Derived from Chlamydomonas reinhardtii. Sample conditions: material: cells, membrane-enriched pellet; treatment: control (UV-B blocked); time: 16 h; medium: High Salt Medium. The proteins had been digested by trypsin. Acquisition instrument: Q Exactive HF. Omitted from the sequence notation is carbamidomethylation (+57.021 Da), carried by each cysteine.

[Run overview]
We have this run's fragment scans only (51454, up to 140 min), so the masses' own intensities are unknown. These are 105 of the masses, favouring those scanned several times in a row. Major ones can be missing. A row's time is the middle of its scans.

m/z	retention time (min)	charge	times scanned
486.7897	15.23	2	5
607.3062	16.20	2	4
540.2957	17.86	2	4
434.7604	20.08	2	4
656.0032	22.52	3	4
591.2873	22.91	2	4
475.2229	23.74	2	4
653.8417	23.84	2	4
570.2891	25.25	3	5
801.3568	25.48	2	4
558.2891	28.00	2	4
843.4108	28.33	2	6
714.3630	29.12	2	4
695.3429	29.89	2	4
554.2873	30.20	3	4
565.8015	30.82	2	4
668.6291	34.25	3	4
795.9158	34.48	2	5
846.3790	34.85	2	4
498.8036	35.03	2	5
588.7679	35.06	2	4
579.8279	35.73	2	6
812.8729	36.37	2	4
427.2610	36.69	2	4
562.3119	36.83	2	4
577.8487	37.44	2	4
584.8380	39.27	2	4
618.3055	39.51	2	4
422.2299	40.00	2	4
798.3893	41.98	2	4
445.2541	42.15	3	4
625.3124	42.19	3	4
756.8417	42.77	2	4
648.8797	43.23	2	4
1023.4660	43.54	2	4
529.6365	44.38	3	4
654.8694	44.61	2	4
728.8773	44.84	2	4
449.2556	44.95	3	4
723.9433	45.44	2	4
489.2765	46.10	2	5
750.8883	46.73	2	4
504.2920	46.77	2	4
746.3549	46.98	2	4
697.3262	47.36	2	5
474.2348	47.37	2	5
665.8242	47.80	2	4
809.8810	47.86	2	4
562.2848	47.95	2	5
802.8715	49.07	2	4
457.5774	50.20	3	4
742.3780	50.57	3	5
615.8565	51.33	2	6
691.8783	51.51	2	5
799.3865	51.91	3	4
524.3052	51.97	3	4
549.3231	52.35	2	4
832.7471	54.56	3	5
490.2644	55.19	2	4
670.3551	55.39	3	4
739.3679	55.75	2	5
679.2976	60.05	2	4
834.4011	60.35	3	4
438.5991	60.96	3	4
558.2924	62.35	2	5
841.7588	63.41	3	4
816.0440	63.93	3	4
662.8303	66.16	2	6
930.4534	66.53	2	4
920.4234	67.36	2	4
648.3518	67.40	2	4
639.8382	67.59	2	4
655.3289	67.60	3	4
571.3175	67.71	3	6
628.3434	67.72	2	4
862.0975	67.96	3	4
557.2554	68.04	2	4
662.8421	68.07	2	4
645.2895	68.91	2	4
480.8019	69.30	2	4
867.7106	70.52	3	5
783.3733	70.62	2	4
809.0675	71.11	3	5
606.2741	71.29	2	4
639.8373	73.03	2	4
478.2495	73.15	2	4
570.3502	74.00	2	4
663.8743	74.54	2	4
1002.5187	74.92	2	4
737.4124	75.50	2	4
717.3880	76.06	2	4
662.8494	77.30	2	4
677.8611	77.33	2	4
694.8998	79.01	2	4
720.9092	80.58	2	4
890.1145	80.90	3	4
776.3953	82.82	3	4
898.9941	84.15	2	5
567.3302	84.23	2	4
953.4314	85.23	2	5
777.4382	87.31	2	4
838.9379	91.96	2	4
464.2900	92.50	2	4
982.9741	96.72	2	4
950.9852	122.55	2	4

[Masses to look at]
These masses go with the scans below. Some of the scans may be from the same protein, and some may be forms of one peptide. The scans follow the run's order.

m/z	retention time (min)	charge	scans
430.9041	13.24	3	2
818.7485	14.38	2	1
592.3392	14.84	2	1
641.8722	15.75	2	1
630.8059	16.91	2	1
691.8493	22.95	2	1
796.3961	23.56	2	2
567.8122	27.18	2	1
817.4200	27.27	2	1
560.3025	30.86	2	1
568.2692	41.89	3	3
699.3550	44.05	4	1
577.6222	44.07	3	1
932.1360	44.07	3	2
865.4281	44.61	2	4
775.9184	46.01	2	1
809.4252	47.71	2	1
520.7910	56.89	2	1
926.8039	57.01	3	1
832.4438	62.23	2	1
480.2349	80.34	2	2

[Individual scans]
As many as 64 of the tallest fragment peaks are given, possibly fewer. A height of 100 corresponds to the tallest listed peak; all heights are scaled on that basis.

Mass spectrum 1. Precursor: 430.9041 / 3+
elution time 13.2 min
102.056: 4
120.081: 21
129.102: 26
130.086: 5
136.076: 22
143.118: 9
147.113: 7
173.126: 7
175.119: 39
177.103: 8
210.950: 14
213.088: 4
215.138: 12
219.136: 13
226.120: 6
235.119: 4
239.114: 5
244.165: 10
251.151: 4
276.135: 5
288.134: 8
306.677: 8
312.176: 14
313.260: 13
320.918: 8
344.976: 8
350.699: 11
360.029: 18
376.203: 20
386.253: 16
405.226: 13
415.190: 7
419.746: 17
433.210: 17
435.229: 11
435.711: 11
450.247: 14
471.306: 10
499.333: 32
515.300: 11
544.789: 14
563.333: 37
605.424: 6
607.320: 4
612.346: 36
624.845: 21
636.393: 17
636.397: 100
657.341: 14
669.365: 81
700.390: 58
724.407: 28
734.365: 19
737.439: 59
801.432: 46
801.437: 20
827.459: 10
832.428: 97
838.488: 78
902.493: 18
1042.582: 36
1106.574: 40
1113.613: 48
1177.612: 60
Best match: IAGFTTHLM[Oxidation]KR
Confidence: near certain
Source protein: Uncharacterized protein (CHLRE_12g498250v5, A8JGK1)
What each peak is:
m/z 120.08: imm F
m/z 175.12: y1
m/z 276.14: internal AGF
m/z 350.70: y5 2+
m/z 386.25: y3-CH4SO
m/z 450.25: y3
m/z 499.33: y4-CH4SO
m/z 544.79: y9-H2O 2+
m/z 563.33: y4
m/z 636.39: y5-CH4SO
m/z 700.39: y5
m/z 737.44: y6-CH4SO
m/z 801.44: y6
m/z 838.49: y7-CH4SO
m/z 902.49: y7
m/z 1042.58: y9-CH4SO
m/z 1106.57: y9
m/z 1113.61: y10-CH4SO
m/z 1177.61: y10

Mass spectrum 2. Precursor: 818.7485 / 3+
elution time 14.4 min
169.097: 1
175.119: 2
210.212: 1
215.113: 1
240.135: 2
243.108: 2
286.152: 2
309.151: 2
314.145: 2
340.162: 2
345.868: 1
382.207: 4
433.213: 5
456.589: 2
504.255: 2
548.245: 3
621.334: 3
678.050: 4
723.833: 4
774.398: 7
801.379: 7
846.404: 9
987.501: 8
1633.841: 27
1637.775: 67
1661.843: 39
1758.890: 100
Best match: GGGAAPAAAAPPPAHSGAVVGVAADGSNR as its M+1 isotope
Confidence: very likely
Source protein: Small-subunit processome Utp21 domain-containing protein (CHLRE_10g466250v5, A0A2K3DCA0)
What each peak is:
m/z 169.10: internal AP
m/z 175.12: y1
m/z 215.11: a4
m/z 240.14: internal AAP
m/z 243.11: b4
m/z 286.15: a5
m/z 314.15: b5
m/z 382.21: internal PAAAA
m/z 433.21: y4
m/z 548.25: y5
m/z 774.40: b11-H2O
m/z 846.40: y9
m/z 1661.84: y18
m/z 1758.89: y19

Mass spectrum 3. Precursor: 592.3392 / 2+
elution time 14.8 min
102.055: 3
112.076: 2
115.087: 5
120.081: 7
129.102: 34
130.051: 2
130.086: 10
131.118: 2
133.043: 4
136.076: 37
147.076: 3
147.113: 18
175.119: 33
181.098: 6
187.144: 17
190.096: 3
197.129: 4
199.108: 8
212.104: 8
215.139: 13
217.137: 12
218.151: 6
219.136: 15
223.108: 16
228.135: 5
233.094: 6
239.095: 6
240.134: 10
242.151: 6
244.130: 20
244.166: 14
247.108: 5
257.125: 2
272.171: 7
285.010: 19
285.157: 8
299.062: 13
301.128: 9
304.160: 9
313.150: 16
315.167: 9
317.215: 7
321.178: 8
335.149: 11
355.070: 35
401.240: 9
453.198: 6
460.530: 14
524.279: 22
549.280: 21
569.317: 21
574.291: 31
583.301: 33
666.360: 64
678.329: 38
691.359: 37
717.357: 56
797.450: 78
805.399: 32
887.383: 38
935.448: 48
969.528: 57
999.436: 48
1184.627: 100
Best match: TLTAHLTEVAK
Confidence: near certain
Source protein: Cullin family profile domain-containing protein (CHLRE_07g324050v5, A0A2K3DJ87)
What each peak is:
m/z 102.06: imm E
m/z 129.10: y1-H2O
m/z 130.09: y1-NH3
m/z 147.11: y1
m/z 187.14: a2
m/z 197.13: b2-H2O
m/z 215.14: b2
m/z 218.15: y2
m/z 317.22: y3
m/z 524.28: b5
m/z 797.45: y7
m/z 969.53: y9

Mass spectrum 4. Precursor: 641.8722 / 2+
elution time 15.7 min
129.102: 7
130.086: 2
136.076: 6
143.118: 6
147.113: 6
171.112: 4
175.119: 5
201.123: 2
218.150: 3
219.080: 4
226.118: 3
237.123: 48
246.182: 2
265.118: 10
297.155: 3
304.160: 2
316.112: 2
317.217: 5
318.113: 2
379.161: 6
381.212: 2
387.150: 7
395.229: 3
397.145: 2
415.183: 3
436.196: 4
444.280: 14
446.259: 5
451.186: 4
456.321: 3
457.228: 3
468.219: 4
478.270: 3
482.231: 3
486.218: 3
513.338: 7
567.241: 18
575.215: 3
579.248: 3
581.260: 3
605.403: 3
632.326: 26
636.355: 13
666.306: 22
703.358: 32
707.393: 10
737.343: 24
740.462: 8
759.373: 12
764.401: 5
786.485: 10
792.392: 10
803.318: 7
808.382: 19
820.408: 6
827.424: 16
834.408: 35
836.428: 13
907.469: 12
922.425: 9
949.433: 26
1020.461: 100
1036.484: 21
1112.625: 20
Best match: AVEDKNLGPLVK
Confidence: very likely
Source protein: Uncharacterized protein (CHLRE_12g535950v5, A8IVJ7)
What each peak is:
m/z 129.10: y1-H2O
m/z 130.09: y1-NH3
m/z 143.12: a2
m/z 147.11: y1
m/z 171.11: b2
m/z 246.18: y2
m/z 415.18: b4
m/z 456.32: y4
m/z 513.34: y5
m/z 740.46: y7
m/z 827.42: b8
m/z 1112.63: y10

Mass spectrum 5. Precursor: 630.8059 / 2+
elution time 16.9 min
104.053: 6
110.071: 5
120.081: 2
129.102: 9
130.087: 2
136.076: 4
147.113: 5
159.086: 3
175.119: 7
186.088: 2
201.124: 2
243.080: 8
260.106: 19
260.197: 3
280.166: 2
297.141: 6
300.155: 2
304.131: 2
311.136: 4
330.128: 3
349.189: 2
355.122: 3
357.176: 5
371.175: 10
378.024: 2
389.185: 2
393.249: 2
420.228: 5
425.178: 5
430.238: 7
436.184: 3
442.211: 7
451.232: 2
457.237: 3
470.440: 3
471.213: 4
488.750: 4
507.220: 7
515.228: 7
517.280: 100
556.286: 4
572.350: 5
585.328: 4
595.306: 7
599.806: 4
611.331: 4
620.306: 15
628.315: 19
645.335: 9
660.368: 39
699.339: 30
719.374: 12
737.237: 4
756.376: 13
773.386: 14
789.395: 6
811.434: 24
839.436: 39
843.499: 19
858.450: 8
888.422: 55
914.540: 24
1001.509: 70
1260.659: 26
Best match: MQIDQQPCLK
Confidence: near certain
Source protein: Guanine nucleotide-binding protein subunit beta-like protein (CHLRE_12g495650v5, A0A2K3D224)
What each peak is:
m/z 104.05: imm M
m/z 129.10: y1-H2O
m/z 130.09: y1-NH3
m/z 147.11: y1
m/z 243.08: b2-NH3
m/z 260.11: b2
m/z 260.20: y2
m/z 357.18: internal QID
m/z 371.18: internal PCL
m/z 420.23: y3
m/z 517.28: y4
m/z 556.29: y9-H2O 2+
m/z 628.32: y5-NH3
m/z 645.34: y5
m/z 756.38: y6-NH3
m/z 888.42: y7
m/z 1001.51: y8

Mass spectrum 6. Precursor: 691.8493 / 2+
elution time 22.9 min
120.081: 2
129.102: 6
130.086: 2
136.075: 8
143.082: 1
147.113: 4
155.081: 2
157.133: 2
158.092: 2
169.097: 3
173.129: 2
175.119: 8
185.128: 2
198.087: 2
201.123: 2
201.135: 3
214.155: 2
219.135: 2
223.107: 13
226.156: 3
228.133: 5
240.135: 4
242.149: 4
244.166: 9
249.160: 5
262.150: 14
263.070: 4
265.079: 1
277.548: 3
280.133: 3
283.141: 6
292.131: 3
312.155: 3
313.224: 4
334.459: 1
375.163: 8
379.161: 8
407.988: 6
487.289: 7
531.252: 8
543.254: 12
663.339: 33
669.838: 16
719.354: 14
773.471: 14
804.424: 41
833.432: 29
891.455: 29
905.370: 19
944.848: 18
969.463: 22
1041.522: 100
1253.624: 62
Best match: SYQLSPGYGSVPK
Confidence: near certain
Source protein: NIPSNAP domain-containing protein (CHLRE_01g015750v5, A0A2K3E5U6)
What each peak is:
m/z 129.10: y1-H2O
m/z 130.09: y1-NH3
m/z 136.08: imm Y
m/z 147.11: y1
m/z 223.11: a2
m/z 226.16: y2-H2O
m/z 244.17: y2
m/z 375.16: internal PGYG
m/z 379.16: b3
m/z 487.29: y5
m/z 804.42: y8
m/z 891.46: y9

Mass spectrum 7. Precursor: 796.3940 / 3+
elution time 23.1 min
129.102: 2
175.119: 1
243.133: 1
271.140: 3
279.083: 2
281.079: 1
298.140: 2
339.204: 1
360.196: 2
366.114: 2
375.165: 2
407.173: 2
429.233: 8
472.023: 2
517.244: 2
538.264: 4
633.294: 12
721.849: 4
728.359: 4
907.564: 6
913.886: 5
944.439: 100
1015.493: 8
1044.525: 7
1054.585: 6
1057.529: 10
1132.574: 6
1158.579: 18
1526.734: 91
Best match: unidentified
Seems to contain ions of: AAQYTLPVDSADANR (2+, m/z 796.38): y1 175.12, b3 271.14, y6 633.29, y9 944.44, y10 1057.53, y11 1158.58

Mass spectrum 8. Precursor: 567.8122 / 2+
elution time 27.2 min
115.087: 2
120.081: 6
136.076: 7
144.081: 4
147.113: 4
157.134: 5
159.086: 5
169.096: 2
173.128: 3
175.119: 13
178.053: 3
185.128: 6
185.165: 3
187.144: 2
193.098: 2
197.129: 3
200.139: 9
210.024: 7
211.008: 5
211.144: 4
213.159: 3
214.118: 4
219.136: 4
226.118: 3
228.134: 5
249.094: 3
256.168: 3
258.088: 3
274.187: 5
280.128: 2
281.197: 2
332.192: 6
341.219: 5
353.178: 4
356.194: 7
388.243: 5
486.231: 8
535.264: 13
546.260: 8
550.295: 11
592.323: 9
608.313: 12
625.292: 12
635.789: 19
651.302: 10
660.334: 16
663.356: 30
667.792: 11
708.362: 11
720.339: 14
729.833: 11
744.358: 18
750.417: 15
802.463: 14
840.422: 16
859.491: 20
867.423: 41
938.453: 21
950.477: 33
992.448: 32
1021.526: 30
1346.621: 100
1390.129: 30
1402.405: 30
Best match: LAAESLAFNAK
Confidence: near certain
Source protein: E2 ubiquitin-conjugating enzyme (CHLRE_08g372400v5, A0A2K3DHD3)
What each peak is:
m/z 120.08: imm F
m/z 147.11: y1
m/z 157.13: a2
m/z 185.13: b2
m/z 200.14: y2-H2O
m/z 256.17: b3
m/z 332.19: y3
m/z 550.30: y5
m/z 750.42: y7
m/z 950.48: y9
m/z 1021.53: y10

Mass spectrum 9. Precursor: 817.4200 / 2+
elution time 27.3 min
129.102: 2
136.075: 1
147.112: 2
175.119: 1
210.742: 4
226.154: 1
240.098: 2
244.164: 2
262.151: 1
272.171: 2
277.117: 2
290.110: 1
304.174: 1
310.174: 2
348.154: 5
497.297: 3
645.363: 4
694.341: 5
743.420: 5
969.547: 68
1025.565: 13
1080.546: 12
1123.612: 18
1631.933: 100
Best match: FEAVAM[Oxidation]PGAVQTLQR
Confidence: very likely
Source protein: Guanine nucleotide-binding protein subunit beta-like protein (CHLRE_12g495650v5, A0A2K3D224)
What each peak is:
m/z 175.12: y1
m/z 277.12: b2
m/z 348.15: b3
m/z 645.36: y5
m/z 969.55: y9
m/z 1123.61: y11-CH4SO

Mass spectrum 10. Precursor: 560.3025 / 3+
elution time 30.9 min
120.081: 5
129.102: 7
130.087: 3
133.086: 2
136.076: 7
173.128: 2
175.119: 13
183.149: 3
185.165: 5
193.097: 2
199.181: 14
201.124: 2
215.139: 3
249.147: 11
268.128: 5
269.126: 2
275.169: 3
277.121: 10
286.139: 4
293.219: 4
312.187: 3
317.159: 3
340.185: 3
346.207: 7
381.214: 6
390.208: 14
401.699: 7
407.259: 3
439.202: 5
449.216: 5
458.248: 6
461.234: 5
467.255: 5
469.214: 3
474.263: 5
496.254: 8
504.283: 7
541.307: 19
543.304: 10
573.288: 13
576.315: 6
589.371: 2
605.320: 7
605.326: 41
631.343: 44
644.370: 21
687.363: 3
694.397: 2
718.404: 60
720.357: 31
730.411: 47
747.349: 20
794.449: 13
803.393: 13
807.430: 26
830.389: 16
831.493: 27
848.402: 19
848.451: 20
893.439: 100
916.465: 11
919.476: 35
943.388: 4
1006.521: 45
Best match: [Gln->pyro-Glu]-QRLDHNTIITEVTR
Confidence: near certain
Source protein: Cullin family profile domain-containing protein (CHLRE_07g324050v5, A0A2K3DJ87)
What each peak is:
m/z 175.12: y1
m/z 317.16: b5 2+
m/z 496.25: b4
m/z 504.28: y4
m/z 605.33: y5
m/z 718.40: y6
m/z 747.35: b6
m/z 830.39: b7-H2O
m/z 831.49: y7
m/z 848.40: b7

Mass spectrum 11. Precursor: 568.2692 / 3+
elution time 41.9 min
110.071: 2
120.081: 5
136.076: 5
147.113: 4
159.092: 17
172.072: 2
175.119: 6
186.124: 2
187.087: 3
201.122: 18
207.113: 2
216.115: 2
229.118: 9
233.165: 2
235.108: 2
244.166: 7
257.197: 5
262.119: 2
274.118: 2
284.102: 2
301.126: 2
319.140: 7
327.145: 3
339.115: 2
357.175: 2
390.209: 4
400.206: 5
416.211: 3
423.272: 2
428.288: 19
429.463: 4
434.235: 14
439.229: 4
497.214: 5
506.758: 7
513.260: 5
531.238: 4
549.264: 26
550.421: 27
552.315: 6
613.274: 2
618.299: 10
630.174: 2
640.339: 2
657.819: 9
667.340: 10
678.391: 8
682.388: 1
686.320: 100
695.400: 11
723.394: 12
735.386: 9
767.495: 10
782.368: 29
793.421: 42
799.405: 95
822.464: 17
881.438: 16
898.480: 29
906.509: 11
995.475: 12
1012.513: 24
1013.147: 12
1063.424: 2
Best match: EGWNGFNVIHDTASR
Confidence: near certain
Source protein: Uncharacterized protein (CHLRE_12g535950v5, A8IVJ7)
What each peak is:
m/z 110.07: imm H
m/z 120.08: imm F
m/z 159.09: imm W
m/z 172.07: internal NG
m/z 175.12: y1
m/z 262.12: internal FN
m/z 319.14: internal NGF
m/z 400.21: y7 2+
m/z 434.24: y4
m/z 506.76: y9 2+
m/z 549.26: y5
m/z 686.32: y6
m/z 782.37: y7-NH3
m/z 799.41: y7
m/z 881.44: y8-NH3
m/z 898.48: y8
m/z 995.48: y9-NH3
m/z 1012.51: y9

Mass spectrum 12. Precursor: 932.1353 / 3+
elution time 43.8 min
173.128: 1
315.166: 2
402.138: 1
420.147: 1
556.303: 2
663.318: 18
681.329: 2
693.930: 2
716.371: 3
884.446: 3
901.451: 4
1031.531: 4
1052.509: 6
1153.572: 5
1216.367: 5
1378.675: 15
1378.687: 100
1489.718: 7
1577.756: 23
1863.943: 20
Best match: SINM[Oxidation]GTLSGVQLAQPQTNFKPYGGNR
Confidence: very likely
Source protein: Uncharacterized protein (CHLRE_12g498250v5, A8JGK1)
What each peak is:
m/z 173.13: a2
m/z 315.17: b3
m/z 663.32: y6
m/z 681.33: y12-NH3 2+
m/z 716.37: internal PQTNFK
m/z 901.45: y16-NH3 2+
m/z 1031.53: y19 2+
m/z 1052.51: y9
m/z 1153.57: y10
m/z 1378.69: y12
m/z 1489.72: y13-NH3
m/z 1577.76: y14

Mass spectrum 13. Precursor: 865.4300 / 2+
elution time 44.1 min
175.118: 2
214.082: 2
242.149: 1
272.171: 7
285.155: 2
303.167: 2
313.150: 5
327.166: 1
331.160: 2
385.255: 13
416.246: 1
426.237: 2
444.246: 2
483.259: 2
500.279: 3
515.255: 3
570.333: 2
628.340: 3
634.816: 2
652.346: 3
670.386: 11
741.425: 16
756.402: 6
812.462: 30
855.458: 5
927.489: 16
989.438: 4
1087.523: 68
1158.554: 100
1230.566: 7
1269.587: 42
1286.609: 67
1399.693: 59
Best match: GSSVLQACDAAGIDIPR
Confidence: near certain
Source protein: Uncharacterized protein (CHLRE_12g535950v5, A8IVJ7)
What each peak is:
m/z 175.12: y1
m/z 214.08: b3-H2O
m/z 242.15: internal LQ
m/z 272.17: y2
m/z 303.17: a4
m/z 313.15: b4-H2O
m/z 331.16: b4
m/z 385.26: y3
m/z 416.25: a5
m/z 426.24: b5-H2O
m/z 444.25: b5
m/z 483.26: y4-NH3
m/z 500.28: y4
m/z 670.39: y6
m/z 741.43: y7
m/z 812.46: y8
m/z 927.49: y9
m/z 989.44: b10
m/z 1087.52: y10
m/z 1158.55: y11
m/z 1230.57: b13
m/z 1269.59: y12-NH3
m/z 1286.61: y12
m/z 1399.69: y13

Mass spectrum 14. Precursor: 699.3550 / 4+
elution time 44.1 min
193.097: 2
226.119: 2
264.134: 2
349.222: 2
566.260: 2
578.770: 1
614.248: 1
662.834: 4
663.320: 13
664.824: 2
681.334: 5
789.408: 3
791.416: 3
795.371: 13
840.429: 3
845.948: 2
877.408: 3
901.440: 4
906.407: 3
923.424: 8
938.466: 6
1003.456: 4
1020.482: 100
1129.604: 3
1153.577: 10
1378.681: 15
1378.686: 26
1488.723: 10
Same neutral mass as scan 12, in a different charge state and at about the same time. The peaks in common include that scan's y6, y10 and y12.
Best match: SINM[Oxidation]GTLSGVQLAQPQTNFKPYGGNR
Confidence: very likely
Source protein: Uncharacterized protein (CHLRE_12g498250v5, A8JGK1)
What each peak is:
m/z 566.26: y5
m/z 663.32: y6
m/z 681.33: y12-NH3 2+
m/z 791.42: y7
m/z 845.95: y15 2+
m/z 877.41: b9
m/z 901.44: y16-NH3 2+
m/z 1153.58: y10
m/z 1378.69: y12
m/z 1488.72: y13-H2O

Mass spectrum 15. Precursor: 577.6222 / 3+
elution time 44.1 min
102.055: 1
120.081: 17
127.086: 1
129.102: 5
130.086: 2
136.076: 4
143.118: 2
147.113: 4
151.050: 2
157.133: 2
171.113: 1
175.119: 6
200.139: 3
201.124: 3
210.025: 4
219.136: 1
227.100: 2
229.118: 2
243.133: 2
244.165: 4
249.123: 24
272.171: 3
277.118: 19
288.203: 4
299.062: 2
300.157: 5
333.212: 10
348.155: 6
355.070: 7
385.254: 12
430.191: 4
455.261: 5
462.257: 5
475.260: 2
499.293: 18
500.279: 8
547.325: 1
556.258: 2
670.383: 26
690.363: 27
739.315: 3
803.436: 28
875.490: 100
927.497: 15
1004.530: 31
Best match: GSSVLQACDAAGIDIPR as its M+1 isotope
Confidence: very likely
Source protein: Uncharacterized protein (CHLRE_12g535950v5, A8IVJ7)
What each peak is:
m/z 175.12: y1
m/z 272.17: y2
m/z 385.25: y3
m/z 500.28: y4
m/z 670.38: y6
m/z 927.50: y9

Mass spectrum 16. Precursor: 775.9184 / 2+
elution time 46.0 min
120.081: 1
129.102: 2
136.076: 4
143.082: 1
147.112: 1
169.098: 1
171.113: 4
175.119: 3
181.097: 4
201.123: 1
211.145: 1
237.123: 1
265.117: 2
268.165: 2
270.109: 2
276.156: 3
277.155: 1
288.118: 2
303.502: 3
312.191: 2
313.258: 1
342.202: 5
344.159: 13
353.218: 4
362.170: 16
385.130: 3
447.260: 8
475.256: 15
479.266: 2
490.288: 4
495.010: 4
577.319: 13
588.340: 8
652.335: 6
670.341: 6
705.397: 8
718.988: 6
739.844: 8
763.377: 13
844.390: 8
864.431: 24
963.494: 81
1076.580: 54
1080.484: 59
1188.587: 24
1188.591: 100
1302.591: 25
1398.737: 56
Best match: PTYLIVTADSTIEK
Confidence: near certain
Source protein: Cytochrome b6-f complex iron-sulfur subunit, chloroplastic (petC, P49728)
What each peak is:
m/z 129.10: y1-H2O
m/z 136.08: imm Y
m/z 147.11: y1
m/z 171.11: a2
m/z 181.10: b2-H2O
m/z 201.12: internal VT
m/z 237.12: internal TY-CO
m/z 265.12: internal TY
m/z 270.11: internal TAD-H2O
m/z 276.16: y2
m/z 277.16: internal YL
m/z 288.12: internal TAD
m/z 344.16: b3-H2O
m/z 362.17: b3
m/z 447.26: a4
m/z 475.26: b4
m/z 490.29: y4
m/z 577.32: y5
m/z 588.34: b5
m/z 763.38: y7
m/z 864.43: y8
m/z 963.49: y9
m/z 1076.58: y10

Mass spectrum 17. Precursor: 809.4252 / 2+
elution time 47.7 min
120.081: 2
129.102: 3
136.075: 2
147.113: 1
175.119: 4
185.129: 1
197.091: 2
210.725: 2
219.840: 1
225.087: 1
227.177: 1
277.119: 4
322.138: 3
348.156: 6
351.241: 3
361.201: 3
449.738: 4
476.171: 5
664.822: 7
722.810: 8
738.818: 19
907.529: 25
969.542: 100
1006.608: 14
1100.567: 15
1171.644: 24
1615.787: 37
Compared with scan 9, the neutral mass is about 15.99 Da lighter. The peaks in common include scan 9's b2, b3, y1 and y9.
Best match: FEAVAMPGAVQTLQR
Confidence: very likely
Source protein: Guanine nucleotide-binding protein subunit beta-like protein (CHLRE_12g495650v5, A0A2K3D224)
What each peak is:
m/z 120.08: imm F
m/z 175.12: y1
m/z 277.12: b2
m/z 348.16: b3
m/z 969.54: y9
m/z 1100.57: y10
m/z 1171.64: y11

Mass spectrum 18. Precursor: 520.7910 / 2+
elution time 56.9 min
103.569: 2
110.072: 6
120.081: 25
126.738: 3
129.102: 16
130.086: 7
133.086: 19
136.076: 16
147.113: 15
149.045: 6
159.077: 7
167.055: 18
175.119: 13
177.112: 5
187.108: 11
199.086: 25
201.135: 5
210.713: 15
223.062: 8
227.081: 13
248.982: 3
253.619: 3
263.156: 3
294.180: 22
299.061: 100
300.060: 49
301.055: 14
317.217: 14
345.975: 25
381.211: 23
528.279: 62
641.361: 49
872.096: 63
Best match: TGQLLFSFK
Confidence: near certain
Source protein: Small-subunit processome Utp21 domain-containing protein (CHLRE_10g466250v5, A0A2K3DCA0)
What each peak is:
m/z 120.08: imm F
m/z 129.10: y1-H2O
m/z 130.09: y1-NH3
m/z 147.11: y1
m/z 159.08: b2
m/z 294.18: y2
m/z 381.21: y3
m/z 528.28: y4
m/z 641.36: y5

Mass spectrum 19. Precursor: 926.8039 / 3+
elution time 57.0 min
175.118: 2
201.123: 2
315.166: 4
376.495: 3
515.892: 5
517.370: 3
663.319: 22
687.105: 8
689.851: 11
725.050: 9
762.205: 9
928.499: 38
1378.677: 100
Compared with scan 12, this peptide measures about 15.99 Da lighter. The peaks in common include scan 12's b3, y6 and y12.
Best match: SINMGTLSGVQLAQPQTNFKPYGGNR
Confidence: toss-up
Source protein: Uncharacterized protein (CHLRE_12g498250v5, A8JGK1), if the peptide is right
What each peak is:
m/z 175.12: y1
m/z 201.12: b2
m/z 315.17: b3
m/z 663.32: y6
m/z 689.85: y12 2+
m/z 1378.68: y12

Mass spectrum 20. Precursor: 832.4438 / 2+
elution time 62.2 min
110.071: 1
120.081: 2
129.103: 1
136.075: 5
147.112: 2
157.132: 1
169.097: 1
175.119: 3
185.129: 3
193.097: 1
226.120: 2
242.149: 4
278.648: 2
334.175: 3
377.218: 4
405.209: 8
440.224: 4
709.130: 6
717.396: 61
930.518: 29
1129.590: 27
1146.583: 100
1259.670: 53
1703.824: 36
Best match: ALGYITDNVPFAVQR
Confidence: near certain
Source protein: Small-subunit processome Utp21 domain-containing protein (CHLRE_10g466250v5, A0A2K3DCA0)
What each peak is:
m/z 120.08: imm F
m/z 136.08: imm Y
m/z 157.13: a2
m/z 175.12: y1
m/z 185.13: b2
m/z 242.15: b3
m/z 334.18: internal LGY
m/z 377.22: a4
m/z 405.21: b4
m/z 717.40: y6
m/z 930.52: y8
m/z 1146.58: y10
m/z 1259.67: y11

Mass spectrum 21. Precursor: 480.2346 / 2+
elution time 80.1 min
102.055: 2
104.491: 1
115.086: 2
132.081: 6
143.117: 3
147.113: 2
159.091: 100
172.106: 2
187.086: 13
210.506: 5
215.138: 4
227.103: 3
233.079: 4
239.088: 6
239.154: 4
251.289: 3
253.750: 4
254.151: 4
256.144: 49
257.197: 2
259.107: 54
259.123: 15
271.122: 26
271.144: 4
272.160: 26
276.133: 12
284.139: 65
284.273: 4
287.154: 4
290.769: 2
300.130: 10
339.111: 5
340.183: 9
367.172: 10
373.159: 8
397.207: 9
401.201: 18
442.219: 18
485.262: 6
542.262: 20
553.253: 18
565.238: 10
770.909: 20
Best match: TGLEPWWA
Confidence: toss-up
Source protein: Cytochrome b6-f complex iron-sulfur subunit, chloroplastic (petC, P49728), if the peptide is right
What each peak is:
m/z 102.06: imm E
m/z 159.09: imm W
m/z 254.15: b3-H2O
m/z 272.16: b3
m/z 276.13: y2
m/z 397.21: internal GLEP
m/z 401.20: b4

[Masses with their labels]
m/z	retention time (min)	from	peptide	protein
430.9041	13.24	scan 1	IAGFTTHLM[Oxidation]KR	Uncharacterized protein (A8JGK1)
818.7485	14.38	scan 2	GGGAAPAAAAPPPAHSGAVVGVAADGSNR as its M+1 isotope	Small-subunit processome Utp21 domain-containing protein (A0A2K3DCA0)
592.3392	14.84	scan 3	TLTAHLTEVAK	Cullin family profile domain-containing protein (A0A2K3DJ87)
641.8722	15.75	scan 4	AVEDKNLGPLVK	Uncharacterized protein (A8IVJ7)
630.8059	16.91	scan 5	MQIDQQPCLK	Guanine nucleotide-binding protein subunit beta-like protein (A0A2K3D224)
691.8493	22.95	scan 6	SYQLSPGYGSVPK	NIPSNAP domain-containing protein (A0A2K3E5U6)
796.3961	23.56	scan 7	unassigned	-
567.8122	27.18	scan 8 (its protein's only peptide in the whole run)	LAAESLAFNAK	E2 ubiquitin-conjugating enzyme (A0A2K3DHD3) (rests on one peptide)
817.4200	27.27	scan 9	FEAVAM[Oxidation]PGAVQTLQR	Guanine nucleotide-binding protein subunit beta-like protein (A0A2K3D224)
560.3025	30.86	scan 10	[Gln->pyro-Glu]-QRLDHNTIITEVTR	Cullin family profile domain-containing protein (A0A2K3DJ87)
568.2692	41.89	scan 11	EGWNGFNVIHDTASR	Uncharacterized protein (A8IVJ7)
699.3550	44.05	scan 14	SINM[Oxidation]GTLSGVQLAQPQTNFKPYGGNR	Uncharacterized protein (A8JGK1)
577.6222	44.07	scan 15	GSSVLQACDAAGIDIPR as its M+1 isotope	Uncharacterized protein (A8IVJ7)
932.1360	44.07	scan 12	SINM[Oxidation]GTLSGVQLAQPQTNFKPYGGNR	Uncharacterized protein (A8JGK1)
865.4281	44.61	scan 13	GSSVLQACDAAGIDIPR	Uncharacterized protein (A8IVJ7)
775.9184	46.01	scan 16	PTYLIVTADSTIEK	petC
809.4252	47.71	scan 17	FEAVAMPGAVQTLQR	Guanine nucleotide-binding protein subunit beta-like protein (A0A2K3D224)
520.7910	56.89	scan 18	TGQLLFSFK	Small-subunit processome Utp21 domain-containing protein (A0A2K3DCA0)
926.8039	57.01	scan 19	SINMGTLSGVQLAQPQTNFKPYGGNR (uncertain)	Uncharacterized protein (A8JGK1), if the peptide is right
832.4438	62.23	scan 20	ALGYITDNVPFAVQR	Small-subunit processome Utp21 domain-containing protein (A0A2K3DCA0)
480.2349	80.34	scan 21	TGLEPWWA (only a guess)	petC, if the peptide is right

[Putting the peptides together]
- Scans 1, 12 and 14: 2 peptides of Uncharacterized protein (CHLRE_12g498250v5, A8JGK1). These scans cover residues 50-60 and 108-133 of its 139 residues. Scan 19 may belong here too.
- Scans 2, 18 and 20: 3 peptides of Small-subunit processome Utp21 domain-containing protein (CHLRE_10g466250v5, A0A2K3DCA0). These scans cover residues 17-31, 187-195 and 537-565 of its 1088 residues.
- Scans 3 and 10: 2 peptides of Cullin family profile domain-containing protein (CHLRE_07g324050v5, A0A2K3DJ87). These scans cover residues 72-82 and 683-696 of its 736 residues.
- Scans 4, 11, 13 and 15: 3 peptides of Uncharacterized protein (CHLRE_12g535950v5, A8IVJ7). These scans cover residues 65-81, 178-189 and 520-534 of its 733 residues.
- Scans 5, 9 and 17: 2 peptides of Guanine nucleotide-binding protein subunit beta-like protein (CHLRE_12g495650v5, A0A2K3D224). These scans cover residues 208-222 and 610-619 of its 700 residues.